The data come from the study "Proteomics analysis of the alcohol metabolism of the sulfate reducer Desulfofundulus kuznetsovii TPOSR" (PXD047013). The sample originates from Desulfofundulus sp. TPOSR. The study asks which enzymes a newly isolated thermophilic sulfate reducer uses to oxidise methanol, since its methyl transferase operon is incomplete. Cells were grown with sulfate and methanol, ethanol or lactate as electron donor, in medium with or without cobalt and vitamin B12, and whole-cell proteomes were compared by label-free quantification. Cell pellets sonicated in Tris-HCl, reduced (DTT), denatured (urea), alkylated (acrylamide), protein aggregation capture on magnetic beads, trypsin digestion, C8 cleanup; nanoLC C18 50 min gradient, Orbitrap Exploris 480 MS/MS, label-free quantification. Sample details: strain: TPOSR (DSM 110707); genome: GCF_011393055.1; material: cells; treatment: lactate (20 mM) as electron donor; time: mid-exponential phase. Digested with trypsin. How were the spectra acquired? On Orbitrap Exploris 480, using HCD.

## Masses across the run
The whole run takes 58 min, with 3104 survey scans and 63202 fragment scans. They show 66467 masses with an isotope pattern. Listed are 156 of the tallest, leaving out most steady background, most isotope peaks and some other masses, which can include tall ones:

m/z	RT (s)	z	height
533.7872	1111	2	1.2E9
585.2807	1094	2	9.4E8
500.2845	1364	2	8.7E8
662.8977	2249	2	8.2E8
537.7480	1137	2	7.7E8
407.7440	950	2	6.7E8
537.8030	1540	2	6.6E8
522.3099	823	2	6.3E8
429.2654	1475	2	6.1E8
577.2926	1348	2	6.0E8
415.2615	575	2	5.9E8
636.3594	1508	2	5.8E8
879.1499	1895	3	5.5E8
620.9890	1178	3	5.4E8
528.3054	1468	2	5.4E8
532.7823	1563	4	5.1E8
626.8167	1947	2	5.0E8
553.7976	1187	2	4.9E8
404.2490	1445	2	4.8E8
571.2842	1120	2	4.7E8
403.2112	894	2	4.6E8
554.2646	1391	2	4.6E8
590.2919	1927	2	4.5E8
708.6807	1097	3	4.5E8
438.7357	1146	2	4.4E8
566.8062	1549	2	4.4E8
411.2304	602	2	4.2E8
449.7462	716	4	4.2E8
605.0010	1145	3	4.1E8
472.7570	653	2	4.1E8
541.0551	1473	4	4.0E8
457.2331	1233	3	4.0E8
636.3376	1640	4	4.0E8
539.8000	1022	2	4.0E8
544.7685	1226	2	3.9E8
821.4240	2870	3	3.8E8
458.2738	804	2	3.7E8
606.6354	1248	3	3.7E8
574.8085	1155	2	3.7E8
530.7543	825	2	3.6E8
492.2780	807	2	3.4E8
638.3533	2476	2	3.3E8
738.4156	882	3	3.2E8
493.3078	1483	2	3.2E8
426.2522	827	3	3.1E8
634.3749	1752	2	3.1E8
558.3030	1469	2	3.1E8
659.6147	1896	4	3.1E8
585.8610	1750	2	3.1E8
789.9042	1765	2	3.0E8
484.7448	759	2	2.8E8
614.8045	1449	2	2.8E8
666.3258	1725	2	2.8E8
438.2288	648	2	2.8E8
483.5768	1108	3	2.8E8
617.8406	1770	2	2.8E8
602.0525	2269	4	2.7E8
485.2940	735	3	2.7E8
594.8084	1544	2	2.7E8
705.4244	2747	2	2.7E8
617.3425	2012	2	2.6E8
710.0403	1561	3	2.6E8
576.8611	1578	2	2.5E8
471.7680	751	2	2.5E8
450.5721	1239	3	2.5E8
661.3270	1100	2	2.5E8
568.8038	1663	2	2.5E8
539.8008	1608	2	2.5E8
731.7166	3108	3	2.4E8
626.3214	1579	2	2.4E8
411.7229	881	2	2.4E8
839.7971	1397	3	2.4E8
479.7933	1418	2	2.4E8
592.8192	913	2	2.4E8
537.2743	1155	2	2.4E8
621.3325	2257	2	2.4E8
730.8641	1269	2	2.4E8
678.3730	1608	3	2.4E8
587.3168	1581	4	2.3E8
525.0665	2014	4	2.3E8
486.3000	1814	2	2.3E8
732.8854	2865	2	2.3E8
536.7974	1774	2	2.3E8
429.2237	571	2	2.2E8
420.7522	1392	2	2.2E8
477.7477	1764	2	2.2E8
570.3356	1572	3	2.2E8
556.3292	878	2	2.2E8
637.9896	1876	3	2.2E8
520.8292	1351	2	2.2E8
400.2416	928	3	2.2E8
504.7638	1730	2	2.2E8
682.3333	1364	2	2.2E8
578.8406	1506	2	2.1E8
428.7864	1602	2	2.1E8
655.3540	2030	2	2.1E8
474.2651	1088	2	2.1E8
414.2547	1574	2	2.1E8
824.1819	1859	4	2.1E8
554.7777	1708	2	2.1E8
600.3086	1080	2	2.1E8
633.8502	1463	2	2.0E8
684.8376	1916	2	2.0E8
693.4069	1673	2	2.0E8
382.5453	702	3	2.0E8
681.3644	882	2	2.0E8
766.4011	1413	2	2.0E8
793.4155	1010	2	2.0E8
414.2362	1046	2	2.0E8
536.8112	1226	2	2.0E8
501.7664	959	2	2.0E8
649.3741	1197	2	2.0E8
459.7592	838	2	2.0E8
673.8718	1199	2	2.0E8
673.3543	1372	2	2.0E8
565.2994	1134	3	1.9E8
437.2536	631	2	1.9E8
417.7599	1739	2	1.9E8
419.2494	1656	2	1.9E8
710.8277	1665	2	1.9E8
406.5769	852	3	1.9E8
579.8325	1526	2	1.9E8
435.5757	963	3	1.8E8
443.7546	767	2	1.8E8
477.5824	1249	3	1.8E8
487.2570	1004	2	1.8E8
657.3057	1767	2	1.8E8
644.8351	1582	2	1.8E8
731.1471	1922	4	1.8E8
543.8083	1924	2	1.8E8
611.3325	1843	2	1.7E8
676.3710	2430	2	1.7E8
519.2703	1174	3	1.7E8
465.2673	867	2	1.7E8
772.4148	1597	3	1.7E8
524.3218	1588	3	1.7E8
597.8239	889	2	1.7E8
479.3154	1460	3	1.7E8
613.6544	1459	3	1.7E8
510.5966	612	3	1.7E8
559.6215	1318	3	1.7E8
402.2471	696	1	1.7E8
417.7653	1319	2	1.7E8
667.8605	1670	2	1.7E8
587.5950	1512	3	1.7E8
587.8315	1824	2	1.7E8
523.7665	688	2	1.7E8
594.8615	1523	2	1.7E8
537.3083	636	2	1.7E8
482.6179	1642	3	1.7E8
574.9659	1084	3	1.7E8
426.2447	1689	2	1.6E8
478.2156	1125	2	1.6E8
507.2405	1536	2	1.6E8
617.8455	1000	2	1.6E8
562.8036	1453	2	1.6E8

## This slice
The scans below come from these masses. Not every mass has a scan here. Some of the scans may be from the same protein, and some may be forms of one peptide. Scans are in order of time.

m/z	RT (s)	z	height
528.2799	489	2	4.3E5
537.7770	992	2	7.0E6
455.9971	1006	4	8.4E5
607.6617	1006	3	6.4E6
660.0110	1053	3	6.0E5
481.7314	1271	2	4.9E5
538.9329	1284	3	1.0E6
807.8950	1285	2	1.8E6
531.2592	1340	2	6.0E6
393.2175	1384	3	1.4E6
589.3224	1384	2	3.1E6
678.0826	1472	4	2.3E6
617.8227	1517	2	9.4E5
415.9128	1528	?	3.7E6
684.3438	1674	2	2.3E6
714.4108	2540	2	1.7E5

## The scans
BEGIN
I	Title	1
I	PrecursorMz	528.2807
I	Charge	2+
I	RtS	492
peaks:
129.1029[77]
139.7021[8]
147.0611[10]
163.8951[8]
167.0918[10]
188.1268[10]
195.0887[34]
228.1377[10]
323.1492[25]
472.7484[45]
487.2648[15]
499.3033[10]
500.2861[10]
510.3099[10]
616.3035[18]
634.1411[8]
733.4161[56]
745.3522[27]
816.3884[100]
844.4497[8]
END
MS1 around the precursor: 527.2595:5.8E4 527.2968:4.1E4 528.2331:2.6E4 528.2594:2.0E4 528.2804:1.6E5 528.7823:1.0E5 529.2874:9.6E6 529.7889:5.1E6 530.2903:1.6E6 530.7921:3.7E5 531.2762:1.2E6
Proposed peptides:
  GHQPHPGLGR, leaning, 65%
  something else, doubtful, 35%
Source protein: a variant or close relative of Indolepyruvate oxidoreductase subunit IorA (SAMN02745219_00227, A0A1M6APK7, Desulfofundulus thermosubterraneus), if the peptide is right
Assigned peaks: y5 at 499.30, y7 at 733.42, b2 at 195.09, b3 at 323.15, y8-NH3 at 844.45, a2 at 167.09

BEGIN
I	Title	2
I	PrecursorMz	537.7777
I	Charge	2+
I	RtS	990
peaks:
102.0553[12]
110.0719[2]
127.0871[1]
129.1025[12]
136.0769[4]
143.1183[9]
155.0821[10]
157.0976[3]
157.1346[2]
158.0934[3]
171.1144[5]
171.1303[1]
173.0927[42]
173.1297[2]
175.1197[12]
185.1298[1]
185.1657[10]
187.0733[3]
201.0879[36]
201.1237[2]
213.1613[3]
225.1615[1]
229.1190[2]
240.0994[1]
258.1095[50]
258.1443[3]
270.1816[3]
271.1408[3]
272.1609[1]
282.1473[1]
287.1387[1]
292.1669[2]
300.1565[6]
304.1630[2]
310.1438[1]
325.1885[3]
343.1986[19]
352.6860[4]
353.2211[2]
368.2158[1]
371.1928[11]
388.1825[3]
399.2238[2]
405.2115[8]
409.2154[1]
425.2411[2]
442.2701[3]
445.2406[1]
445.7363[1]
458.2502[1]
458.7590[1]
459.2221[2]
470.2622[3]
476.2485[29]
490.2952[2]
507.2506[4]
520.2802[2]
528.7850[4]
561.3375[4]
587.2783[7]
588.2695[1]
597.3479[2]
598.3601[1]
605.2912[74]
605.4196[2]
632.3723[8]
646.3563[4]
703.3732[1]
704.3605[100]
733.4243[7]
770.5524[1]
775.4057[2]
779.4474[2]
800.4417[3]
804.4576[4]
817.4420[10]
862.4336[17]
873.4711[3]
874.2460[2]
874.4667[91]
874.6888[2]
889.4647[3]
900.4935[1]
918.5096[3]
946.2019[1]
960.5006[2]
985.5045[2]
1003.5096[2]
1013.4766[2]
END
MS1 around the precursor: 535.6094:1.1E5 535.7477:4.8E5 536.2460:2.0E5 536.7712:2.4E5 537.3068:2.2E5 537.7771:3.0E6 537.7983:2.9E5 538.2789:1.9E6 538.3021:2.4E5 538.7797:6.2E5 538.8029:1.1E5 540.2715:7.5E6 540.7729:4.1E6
Proposed peptides: no reliable match
A peptide near this m/z would explain some peaks: GVNATAATLTR (2+, m/z 537.80): b2 at 157.10, y1 at 175.12, b3 at 271.14, y4 at 490.30, y5 at 561.34, y6 at 632.37, y7 at 733.42, y8 at 804.46

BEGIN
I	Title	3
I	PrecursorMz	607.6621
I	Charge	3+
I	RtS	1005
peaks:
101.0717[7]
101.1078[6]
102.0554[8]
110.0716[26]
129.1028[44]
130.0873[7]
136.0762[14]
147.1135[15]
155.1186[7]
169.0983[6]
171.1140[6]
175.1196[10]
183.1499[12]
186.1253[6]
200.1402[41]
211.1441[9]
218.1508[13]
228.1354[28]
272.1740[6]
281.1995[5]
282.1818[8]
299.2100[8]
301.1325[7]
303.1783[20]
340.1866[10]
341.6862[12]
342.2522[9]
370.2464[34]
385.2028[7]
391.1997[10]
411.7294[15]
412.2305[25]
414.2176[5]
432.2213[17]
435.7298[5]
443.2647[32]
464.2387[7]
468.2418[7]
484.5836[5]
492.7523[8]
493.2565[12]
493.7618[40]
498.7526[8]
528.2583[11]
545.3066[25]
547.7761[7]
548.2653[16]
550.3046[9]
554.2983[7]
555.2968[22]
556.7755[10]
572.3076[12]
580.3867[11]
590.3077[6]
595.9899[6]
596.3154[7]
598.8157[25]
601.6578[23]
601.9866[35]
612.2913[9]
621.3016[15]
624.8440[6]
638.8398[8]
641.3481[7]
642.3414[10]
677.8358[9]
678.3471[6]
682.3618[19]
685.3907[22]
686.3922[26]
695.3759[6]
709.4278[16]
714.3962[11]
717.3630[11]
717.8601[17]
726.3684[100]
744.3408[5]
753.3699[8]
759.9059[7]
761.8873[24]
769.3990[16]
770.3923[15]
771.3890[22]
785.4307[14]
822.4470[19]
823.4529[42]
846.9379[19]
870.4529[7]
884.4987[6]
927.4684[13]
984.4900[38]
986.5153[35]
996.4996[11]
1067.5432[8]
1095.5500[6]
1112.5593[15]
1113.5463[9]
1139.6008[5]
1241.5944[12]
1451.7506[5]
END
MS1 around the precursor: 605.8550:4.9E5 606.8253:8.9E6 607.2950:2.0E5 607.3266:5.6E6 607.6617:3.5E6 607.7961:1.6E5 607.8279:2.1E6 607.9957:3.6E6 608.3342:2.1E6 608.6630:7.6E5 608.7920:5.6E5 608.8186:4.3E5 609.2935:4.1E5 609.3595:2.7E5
Proposed peptides:
  KGLAPLEQGGTSHLEQR, confident, 99%
Source protein: Cobyric acid synthase (cobQ, A0A1M6B9Z4, Desulfofundulus thermosubterraneus)
Assigned peaks: y1 at 175.12, y2 at 303.18, y3 at 432.22, y4 at 545.31, y5 at 682.36, y5++ at 341.69, y6 at 769.40, y6++ at 385.20, y7 at 870.45, y7++ at 435.73, y8 at 927.47, y8++ at 464.24, y9 at 984.49, y9++ at 492.75, y10 at 1112.56, y10++ at 556.78, y11 at 1241.59, y11++ at 621.30, y12++ at 677.84, y13 at 1451.75, y13++ at 726.37, y14++ at 761.89, y16++ at 846.94, b2 at 186.13, b3 at 299.21, b4 at 370.25, b6 at 580.39, b7 at 709.43, b12 at 1139.60, b13++ at 638.84, b14++ at 695.38, b15++ at 759.91, y3-H2O at 414.22, y10-H2O++ at 547.78, y10-NH3++ at 548.27, y11-H2O++ at 612.29, y13-H2O++ at 717.36, y13-NH3++ at 717.86, y14-NH3++ at 753.37, b2-NH3 at 169.10, b3-H2O at 281.20, b3-NH3 at 282.18, a1 at 101.11, a4 at 342.25, precursor-H2O+++ at 601.66, precursor-NH3+++ at 601.99, internal GL at 171.11, internal PL-CO at 183.15, internal PL at 211.14, internal PLE at 340.19, imm Q at 101.07, imm E at 102.06, imm H at 110.07

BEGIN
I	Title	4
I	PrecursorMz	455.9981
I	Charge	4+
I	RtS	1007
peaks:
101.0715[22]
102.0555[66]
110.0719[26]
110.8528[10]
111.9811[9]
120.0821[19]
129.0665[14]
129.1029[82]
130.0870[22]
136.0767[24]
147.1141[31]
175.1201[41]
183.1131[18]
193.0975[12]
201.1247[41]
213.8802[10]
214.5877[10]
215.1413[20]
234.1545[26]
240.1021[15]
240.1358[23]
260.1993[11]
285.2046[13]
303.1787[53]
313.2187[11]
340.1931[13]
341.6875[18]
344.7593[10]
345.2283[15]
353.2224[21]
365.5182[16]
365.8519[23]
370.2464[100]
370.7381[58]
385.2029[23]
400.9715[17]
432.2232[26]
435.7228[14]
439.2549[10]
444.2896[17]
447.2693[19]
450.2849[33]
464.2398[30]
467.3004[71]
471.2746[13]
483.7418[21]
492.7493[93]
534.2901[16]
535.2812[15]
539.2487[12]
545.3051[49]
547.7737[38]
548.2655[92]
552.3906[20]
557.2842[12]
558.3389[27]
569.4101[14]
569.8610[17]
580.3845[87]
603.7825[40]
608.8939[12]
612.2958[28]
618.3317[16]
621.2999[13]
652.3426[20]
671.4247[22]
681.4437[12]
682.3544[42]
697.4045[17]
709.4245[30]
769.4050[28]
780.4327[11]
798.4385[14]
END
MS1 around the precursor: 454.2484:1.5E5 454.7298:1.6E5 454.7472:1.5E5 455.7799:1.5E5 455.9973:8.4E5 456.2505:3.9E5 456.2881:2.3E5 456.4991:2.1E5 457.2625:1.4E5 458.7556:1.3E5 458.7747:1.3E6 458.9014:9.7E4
Same neutral mass as scan 3, in a different charge state and at about the same time. Shared peaks include scan 3's y4, y5++, y6, y6++, y7++, y8++, y9++ and y11++.
Proposed peptides:
  KGLAPLEQGGTSHLEQR, confident, 99%
Source protein: Cobyric acid synthase (cobQ, A0A1M6B9Z4, Desulfofundulus thermosubterraneus)
Assigned peaks: y1 at 175.12, y2 at 303.18, y3 at 432.22, y4 at 545.31, y5++ at 341.69, y6 at 769.41, y6++ at 385.20, y7++ at 435.72, y8++ at 464.24, y9++ at 492.75, y11++ at 621.30, b4 at 370.25, b5 at 467.30, b5++ at 234.15, b6 at 580.38, b7 at 709.42, y9-H2O++ at 483.74, y10-H2O++ at 547.77, y10-NH3++ at 548.27, y11-H2O++ at 612.30, b4-NH3 at 353.22, a6 at 552.39, imm Q at 101.07, imm E at 102.06, imm H at 110.07

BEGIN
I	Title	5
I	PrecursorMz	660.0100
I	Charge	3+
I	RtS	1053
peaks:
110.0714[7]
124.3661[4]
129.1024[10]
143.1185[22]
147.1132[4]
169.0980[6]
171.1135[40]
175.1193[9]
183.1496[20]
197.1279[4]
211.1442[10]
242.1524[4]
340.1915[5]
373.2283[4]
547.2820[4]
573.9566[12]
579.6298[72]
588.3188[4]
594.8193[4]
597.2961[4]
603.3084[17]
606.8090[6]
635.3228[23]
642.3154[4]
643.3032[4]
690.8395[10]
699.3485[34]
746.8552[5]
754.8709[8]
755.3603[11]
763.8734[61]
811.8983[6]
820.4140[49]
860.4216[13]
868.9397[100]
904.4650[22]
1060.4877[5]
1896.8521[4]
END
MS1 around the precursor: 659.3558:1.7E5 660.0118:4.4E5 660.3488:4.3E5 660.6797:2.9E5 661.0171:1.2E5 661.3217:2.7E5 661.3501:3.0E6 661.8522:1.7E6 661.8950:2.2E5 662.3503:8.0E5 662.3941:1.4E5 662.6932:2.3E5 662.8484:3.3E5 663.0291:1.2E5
Proposed peptides:
  GLAPLEQGGTSHLEQRER, confident, 99%
Source protein: Cobyric acid synthase (cobQ, A0A1M6B9Z4, Desulfofundulus thermosubterraneus)
Assigned peaks: y1 at 175.12, y4 at 588.32, y10++ at 606.81, y11++ at 635.32, y12++ at 699.35, y13++ at 763.87, y14++ at 820.41, y15++ at 868.94, y15+++ at 579.63, y16++ at 904.47, y16+++ at 603.31, b2 at 171.11, b3 at 242.15, y12-NH3++ at 690.84, y13-H2O++ at 754.87, y13-NH3++ at 755.36, y14-NH3++ at 811.90, y15-NH3++ at 860.42, a2 at 143.12, internal AP at 169.10, internal PL-CO at 183.15, internal PL at 211.14, imm H at 110.07

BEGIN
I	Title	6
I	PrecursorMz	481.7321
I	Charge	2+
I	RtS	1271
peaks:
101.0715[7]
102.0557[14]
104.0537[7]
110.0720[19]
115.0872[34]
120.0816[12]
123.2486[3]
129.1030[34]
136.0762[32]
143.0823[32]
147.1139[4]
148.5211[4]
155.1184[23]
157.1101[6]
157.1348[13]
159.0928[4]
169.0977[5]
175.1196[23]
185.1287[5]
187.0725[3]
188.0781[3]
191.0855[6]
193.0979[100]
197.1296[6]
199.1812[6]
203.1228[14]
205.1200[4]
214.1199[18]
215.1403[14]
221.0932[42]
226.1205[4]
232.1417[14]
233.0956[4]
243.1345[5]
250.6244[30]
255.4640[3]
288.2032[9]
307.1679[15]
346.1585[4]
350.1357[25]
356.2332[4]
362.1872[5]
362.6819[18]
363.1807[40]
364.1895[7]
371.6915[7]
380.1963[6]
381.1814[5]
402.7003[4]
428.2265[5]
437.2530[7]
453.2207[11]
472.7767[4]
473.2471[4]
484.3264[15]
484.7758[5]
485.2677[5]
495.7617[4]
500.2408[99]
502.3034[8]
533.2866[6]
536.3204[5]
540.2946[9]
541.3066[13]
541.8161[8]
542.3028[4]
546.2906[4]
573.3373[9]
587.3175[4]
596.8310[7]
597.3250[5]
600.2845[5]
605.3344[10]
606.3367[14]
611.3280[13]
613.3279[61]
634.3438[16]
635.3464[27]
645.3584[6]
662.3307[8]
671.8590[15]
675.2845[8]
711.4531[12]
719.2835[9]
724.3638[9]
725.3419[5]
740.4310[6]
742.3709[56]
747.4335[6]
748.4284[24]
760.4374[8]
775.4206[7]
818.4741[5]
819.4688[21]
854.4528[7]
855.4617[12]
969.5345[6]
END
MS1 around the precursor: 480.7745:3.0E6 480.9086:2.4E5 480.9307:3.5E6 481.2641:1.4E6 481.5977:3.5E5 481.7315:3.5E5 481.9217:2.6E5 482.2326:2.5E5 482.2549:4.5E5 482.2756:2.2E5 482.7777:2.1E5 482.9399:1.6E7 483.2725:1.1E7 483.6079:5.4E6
Proposed peptides:
  GYEIHMGR, confident, 99%
Source protein: Cobyric acid synthase (cobQ, A0A1M6B9Z4, Desulfofundulus thermosubterraneus)
Assigned peaks: y1 at 175.12, y2 at 232.14, y3 at 363.18, y4 at 500.24, y4++ at 250.62, y5 at 613.33, y5++ at 307.17, y6 at 742.37, y6++ at 371.69, y7++ at 453.22, b2 at 221.09, b3 at 350.14, b5 at 600.28, y1-H2O at 157.11, y3-NH3 at 346.16, y6-H2O at 724.36, y6-NH3 at 725.34, y6-H2O++ at 362.68, a2 at 193.10, internal EI-CO at 215.14, internal EI at 243.13, internal EIH-H2O at 362.19, internal EIH at 380.20, imm E at 102.06, imm M at 104.05, imm H at 110.07, imm Y at 136.08

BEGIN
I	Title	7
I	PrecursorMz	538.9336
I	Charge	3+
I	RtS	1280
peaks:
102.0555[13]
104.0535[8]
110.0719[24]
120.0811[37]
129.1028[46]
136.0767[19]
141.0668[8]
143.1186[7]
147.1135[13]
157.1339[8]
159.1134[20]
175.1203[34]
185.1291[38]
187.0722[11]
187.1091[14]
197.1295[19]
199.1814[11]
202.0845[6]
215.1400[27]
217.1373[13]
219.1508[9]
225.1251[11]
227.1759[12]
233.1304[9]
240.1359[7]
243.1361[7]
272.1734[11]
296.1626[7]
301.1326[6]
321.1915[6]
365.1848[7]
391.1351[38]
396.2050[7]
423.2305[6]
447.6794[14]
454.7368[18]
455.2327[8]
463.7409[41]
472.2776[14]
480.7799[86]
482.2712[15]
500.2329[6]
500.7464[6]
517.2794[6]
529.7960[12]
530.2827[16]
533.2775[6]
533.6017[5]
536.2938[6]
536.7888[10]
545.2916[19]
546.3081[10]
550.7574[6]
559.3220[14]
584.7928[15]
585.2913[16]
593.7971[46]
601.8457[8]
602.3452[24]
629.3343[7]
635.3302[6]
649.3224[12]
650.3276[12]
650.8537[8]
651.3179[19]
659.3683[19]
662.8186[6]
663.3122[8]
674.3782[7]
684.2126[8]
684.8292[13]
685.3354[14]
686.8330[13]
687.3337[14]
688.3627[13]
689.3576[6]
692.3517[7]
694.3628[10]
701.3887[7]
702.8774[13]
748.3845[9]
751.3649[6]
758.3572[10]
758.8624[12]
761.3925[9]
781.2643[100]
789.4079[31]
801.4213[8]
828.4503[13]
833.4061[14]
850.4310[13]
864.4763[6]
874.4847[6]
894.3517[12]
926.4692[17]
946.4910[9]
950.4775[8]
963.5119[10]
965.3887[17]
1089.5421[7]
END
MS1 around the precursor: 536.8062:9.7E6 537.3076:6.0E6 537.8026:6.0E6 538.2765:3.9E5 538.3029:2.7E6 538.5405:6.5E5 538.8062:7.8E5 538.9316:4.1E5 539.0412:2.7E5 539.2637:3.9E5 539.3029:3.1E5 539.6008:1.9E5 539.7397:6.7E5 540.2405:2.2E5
Proposed peptides:
  ELADPYHTESSIPR, confident, 99%
Source protein: Cobyric acid synthase (cobQ, A0A1M6B9Z4, Desulfofundulus thermosubterraneus)
Assigned peaks: y1 at 175.12, y2 at 272.17, y5 at 559.32, y6 at 688.36, y7 at 789.41, y8 at 926.47, y8++ at 463.74, y9 at 1089.54, y10++ at 593.80, y11++ at 651.32, y12++ at 686.83, b2 at 243.14, y8-H2O++ at 454.74, y8-NH3++ at 455.23, y10-H2O++ at 584.79, y10-NH3++ at 585.29, b2-H2O at 225.13, b3-H2O at 296.16, b12-H2O++ at 663.31, a1 at 102.06, a2 at 215.14, imm H at 110.07, imm Y at 136.08, y12++ iso1 at 687.33

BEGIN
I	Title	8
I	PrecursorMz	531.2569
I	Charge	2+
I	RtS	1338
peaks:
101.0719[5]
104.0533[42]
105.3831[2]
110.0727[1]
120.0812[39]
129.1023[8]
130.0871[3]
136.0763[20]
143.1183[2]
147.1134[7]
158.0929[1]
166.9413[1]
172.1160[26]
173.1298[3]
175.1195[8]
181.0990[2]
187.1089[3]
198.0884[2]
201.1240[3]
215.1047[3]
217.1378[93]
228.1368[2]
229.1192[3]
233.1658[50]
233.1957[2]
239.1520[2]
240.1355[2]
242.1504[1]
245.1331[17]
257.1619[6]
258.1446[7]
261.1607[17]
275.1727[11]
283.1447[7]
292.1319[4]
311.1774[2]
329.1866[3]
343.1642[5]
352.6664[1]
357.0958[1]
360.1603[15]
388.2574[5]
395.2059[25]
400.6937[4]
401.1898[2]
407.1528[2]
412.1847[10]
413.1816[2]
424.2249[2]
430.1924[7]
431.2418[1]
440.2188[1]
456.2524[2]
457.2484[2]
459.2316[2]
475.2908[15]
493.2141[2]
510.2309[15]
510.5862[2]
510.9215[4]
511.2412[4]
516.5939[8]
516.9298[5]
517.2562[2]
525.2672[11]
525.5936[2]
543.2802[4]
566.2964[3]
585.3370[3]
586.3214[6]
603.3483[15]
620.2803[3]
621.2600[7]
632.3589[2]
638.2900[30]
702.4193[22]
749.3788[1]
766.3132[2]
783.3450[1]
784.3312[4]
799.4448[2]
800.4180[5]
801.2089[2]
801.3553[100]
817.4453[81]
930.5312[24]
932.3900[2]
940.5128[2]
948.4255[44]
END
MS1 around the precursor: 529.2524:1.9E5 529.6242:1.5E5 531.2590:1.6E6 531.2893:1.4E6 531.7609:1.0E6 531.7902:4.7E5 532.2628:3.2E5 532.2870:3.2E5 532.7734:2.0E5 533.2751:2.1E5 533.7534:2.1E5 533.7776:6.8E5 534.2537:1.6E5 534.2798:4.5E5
Proposed peptides:
  IFYQDGYR, confident, 99%
Source protein: Cobyric acid synthase (cobQ, A0A1M6B9Z4, Desulfofundulus thermosubterraneus)
Assigned peaks: y1 at 175.12, y3 at 395.21, y4 at 510.23, y5 at 638.29, y6 at 801.36, y7 at 948.43, b2 at 261.16, b3 at 424.22, y1-NH3 at 158.09, y5-H2O at 620.28, y5-NH3 at 621.26, y6-H2O at 783.35, y6-NH3 at 784.33, a2 at 233.17, imm Q at 101.07, imm F at 120.08, imm Y at 136.08

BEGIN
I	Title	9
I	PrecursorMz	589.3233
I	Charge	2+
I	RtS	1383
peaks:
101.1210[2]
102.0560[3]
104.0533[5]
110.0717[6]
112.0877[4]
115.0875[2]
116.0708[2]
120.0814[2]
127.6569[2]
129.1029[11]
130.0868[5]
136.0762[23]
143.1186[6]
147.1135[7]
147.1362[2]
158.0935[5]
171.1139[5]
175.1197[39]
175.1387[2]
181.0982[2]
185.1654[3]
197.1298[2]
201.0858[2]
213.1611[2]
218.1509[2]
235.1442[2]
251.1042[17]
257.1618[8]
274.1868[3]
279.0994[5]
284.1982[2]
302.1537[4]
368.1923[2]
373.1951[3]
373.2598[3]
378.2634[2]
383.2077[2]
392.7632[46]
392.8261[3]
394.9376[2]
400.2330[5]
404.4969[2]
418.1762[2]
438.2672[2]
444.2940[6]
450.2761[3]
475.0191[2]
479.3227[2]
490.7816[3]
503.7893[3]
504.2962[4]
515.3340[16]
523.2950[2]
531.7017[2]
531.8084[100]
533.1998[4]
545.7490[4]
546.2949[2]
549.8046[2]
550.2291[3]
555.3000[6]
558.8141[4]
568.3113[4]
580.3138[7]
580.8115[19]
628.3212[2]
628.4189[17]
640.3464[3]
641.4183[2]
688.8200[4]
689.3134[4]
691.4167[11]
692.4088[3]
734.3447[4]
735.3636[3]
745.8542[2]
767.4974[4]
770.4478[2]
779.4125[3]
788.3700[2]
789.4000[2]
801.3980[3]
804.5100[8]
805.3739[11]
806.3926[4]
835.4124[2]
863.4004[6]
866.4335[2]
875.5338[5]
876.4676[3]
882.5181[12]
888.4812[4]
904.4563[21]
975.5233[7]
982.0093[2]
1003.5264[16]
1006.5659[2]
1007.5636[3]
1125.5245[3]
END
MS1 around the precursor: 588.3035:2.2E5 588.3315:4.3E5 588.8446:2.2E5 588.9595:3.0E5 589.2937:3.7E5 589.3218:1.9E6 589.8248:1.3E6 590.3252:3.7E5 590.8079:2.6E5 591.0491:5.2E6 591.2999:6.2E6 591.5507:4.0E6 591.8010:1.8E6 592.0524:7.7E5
Proposed peptides:
  DYDRLAAVVR, confident, 99%
Source protein: Cobyric acid synthase (cobQ, A0A1M6B9Z4, Desulfofundulus thermosubterraneus)
Assigned peaks: y1 at 175.12, y2 at 274.19, y3 at 373.26, y4 at 444.29, y5 at 515.33, y6 at 628.42, y7++ at 392.76, y8++ at 450.28, y9++ at 531.81, b2 at 279.10, b4 at 550.23, b6 at 734.34, b8 at 904.46, b9 at 1003.53, y1-NH3 at 158.09, y2-NH3 at 257.16, y7-NH3 at 767.50, y8-NH3 at 882.52, y9-NH3++ at 523.30, b4-NH3 at 533.20, b7-NH3 at 788.37, a2 at 251.10, precursor-H2O++ at 580.31, precursor-NH3++ at 580.81, internal AV-CO at 143.12, internal AV at 171.11, imm R-NH3 at 112.09, imm Y at 136.08

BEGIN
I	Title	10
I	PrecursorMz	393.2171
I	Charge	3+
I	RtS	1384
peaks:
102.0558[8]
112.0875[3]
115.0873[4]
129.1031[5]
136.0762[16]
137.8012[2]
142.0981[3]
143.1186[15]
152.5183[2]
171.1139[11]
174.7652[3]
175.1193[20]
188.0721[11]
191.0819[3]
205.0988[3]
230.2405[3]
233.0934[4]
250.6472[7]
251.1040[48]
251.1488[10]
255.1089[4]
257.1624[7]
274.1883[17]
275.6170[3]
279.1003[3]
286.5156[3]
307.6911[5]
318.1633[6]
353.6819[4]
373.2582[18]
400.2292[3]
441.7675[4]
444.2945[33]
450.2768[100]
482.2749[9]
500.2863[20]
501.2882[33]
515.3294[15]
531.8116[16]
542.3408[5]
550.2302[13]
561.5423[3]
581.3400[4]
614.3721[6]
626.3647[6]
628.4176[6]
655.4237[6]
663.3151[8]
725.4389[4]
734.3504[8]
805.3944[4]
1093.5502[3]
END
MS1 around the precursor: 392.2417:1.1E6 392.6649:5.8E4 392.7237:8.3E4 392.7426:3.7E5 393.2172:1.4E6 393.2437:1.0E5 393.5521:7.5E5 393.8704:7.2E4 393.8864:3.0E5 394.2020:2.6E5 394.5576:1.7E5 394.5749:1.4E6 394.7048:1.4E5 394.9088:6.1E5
The same neutral mass as scan 9, in a different charge state and at about the same time. Shared peaks include that scan's y1, y2, y3, y4, y5, y6, y8++ and y9++.
Proposed peptides:
  DYDRLAAVVR, confident, 99%
Source protein: Cobyric acid synthase (cobQ, A0A1M6B9Z4, Desulfofundulus thermosubterraneus)
Assigned peaks: y1 at 175.12, y2 at 274.19, y3 at 373.26, y4 at 444.29, y5 at 515.33, y6 at 628.42, y8++ at 450.28, y9++ at 531.81, b2 at 279.10, b4 at 550.23, b4++ at 275.62, b5 at 663.32, b6 at 734.35, b7 at 805.39, y2-NH3 at 257.16, y8-NH3++ at 441.77, a2 at 251.10, internal AV-CO at 143.12, internal AV at 171.11, imm R-NH3 at 112.09, imm Y at 136.08

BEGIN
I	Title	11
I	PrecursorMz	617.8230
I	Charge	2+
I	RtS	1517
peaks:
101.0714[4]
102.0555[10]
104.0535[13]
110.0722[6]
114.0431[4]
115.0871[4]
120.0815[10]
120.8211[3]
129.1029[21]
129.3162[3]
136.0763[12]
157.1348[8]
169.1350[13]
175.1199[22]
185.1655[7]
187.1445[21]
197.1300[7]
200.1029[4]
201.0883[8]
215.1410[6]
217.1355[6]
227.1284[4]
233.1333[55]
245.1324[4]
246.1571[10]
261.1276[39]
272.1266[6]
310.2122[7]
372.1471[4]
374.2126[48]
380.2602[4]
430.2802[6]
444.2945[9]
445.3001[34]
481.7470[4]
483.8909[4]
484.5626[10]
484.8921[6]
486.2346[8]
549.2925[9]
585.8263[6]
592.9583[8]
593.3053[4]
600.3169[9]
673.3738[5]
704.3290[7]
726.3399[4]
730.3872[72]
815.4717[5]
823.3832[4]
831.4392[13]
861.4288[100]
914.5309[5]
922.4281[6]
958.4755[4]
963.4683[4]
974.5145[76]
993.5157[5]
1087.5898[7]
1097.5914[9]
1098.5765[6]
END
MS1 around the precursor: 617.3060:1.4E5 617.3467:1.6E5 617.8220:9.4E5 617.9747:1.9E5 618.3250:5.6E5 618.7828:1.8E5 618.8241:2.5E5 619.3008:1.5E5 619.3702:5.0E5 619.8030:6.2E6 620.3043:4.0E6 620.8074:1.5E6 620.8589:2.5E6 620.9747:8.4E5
Proposed peptides:
  M(+15.99)LLMGNEAIAR, confident, 99%
Source protein: Indolepyruvate oxidoreductase subunit IorA (SAMN02745219_00227, A0A1M6APK7, Desulfofundulus thermosubterraneus)
Assigned peaks: y1 at 175.12, y2 at 246.16, y4 at 430.28, y7 at 730.39, y8 at 861.43, y9 at 974.51, y10 at 1087.59, b2 at 261.13, b3 at 374.21, b2-CH4SO at 197.13, b3-CH4SO at 310.21, a2 at 233.13, internal EA at 201.09, internal LM at 245.13, imm E at 102.06, imm M at 104.05

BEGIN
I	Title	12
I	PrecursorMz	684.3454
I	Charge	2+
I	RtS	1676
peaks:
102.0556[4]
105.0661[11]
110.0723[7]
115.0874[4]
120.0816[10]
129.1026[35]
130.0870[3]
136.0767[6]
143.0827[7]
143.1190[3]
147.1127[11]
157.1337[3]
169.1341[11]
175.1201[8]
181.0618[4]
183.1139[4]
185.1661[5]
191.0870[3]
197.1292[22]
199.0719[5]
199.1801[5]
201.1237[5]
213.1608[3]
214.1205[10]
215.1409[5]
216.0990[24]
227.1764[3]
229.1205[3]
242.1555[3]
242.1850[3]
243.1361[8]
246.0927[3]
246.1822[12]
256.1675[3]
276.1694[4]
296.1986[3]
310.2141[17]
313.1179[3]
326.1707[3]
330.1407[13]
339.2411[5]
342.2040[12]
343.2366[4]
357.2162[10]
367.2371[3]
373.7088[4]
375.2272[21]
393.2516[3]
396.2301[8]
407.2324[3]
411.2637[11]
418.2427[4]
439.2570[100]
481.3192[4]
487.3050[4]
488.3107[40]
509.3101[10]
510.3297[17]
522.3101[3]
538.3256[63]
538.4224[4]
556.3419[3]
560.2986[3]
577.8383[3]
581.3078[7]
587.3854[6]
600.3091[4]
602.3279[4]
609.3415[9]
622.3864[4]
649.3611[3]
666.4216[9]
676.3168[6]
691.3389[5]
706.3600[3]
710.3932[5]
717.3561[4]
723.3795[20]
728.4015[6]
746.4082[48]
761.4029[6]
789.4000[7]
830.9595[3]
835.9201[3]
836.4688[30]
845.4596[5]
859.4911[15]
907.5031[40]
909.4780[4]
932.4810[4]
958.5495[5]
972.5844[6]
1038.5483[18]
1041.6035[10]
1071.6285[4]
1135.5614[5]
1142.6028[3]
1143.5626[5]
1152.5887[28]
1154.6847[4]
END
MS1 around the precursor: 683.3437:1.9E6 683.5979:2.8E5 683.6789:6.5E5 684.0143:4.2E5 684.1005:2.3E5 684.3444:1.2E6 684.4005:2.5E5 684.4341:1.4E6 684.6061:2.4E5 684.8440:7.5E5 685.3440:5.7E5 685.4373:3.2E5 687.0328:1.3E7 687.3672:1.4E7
Proposed peptides:
  SQNMALNSFVTR, confident, 99%
Source protein: Cobyric acid synthase (cobQ, A0A1M6B9Z4, Desulfofundulus thermosubterraneus)
Assigned peaks: y1 at 175.12, y2 at 276.17, y4 at 522.31, y5 at 609.34, y6 at 723.38, y7 at 836.47, y8 at 907.50, y9 at 1038.55, y10 at 1152.59, b2 at 216.10, b3 at 330.14, y6-NH3 at 706.36, y10-NH3 at 1135.56, b2-NH3 at 199.07, b3-NH3 at 313.12, imm F at 120.08

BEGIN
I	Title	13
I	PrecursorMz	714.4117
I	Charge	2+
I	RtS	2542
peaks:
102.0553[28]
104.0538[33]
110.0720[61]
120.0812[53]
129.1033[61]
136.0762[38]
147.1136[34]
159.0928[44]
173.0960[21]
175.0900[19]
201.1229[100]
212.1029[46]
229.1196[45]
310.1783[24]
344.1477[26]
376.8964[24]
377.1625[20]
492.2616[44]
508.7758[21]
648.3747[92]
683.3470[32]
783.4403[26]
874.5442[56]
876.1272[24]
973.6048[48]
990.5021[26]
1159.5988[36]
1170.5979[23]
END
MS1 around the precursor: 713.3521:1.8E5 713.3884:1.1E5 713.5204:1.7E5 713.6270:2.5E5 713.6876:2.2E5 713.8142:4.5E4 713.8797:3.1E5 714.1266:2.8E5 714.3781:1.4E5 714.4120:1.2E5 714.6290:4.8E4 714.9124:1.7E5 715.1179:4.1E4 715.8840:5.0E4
Proposed peptides:
  NPGWVILPGLAYK, confident, 99%
Source protein: Indolepyruvate oxidoreductase subunit IorA (SAMN02745219_00227, A0A1M6APK7, Desulfofundulus thermosubterraneus)
Assigned peaks: y1 at 147.11, y2 at 310.18, y6 at 648.37, y8 at 874.54, y9 at 973.60, b2 at 212.10, y1-H2O at 129.10, imm Y at 136.08, imm W at 159.09

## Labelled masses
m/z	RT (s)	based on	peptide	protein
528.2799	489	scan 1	GHQPHPGLGR (uncertain)	a variant or close relative of Indolepyruvate oxidoreductase subunit IorA (A0A1M6APK7), if the peptide is right
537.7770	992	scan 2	unlabelled	-
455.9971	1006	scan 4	KGLAPLEQGGTSHLEQR	cobQ
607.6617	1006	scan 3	KGLAPLEQGGTSHLEQR	cobQ
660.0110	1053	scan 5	GLAPLEQGGTSHLEQRER	cobQ
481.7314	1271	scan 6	GYEIHMGR	cobQ
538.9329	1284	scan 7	ELADPYHTESSIPR	cobQ
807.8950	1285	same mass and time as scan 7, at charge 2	ELADPYHTESSIPR	cobQ
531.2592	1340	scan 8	IFYQDGYR	cobQ
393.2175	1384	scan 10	DYDRLAAVVR	cobQ
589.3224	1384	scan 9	DYDRLAAVVR	cobQ
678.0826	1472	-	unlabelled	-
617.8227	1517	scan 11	M(+15.99)LLMGNEAIAR	Indolepyruvate oxidoreductase subunit IorA (A0A1M6APK7)
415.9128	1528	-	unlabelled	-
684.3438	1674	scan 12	SQNMALNSFVTR	cobQ
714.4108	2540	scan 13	NPGWVILPGLAYK	Indolepyruvate oxidoreductase subunit IorA (A0A1M6APK7)

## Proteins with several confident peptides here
- Scans 3, 4, 5, 6, 7, 8, 9, 10 and 12: 7 peptides of Cobyric acid synthase (cobQ, A0A1M6B9Z4, Desulfofundulus thermosubterraneus). These scans cover residues 27-34, 40-51, 345-358, 401-408 and 468-496 of its 523 residues.
- Scans 11 and 13: 2 peptides of Indolepyruvate oxidoreductase subunit IorA (SAMN02745219_00227, A0A1M6APK7, Desulfofundulus thermosubterraneus). These scans cover residues 7-17 and 193-205 of its 606 residues. Scan 1 may belong here too.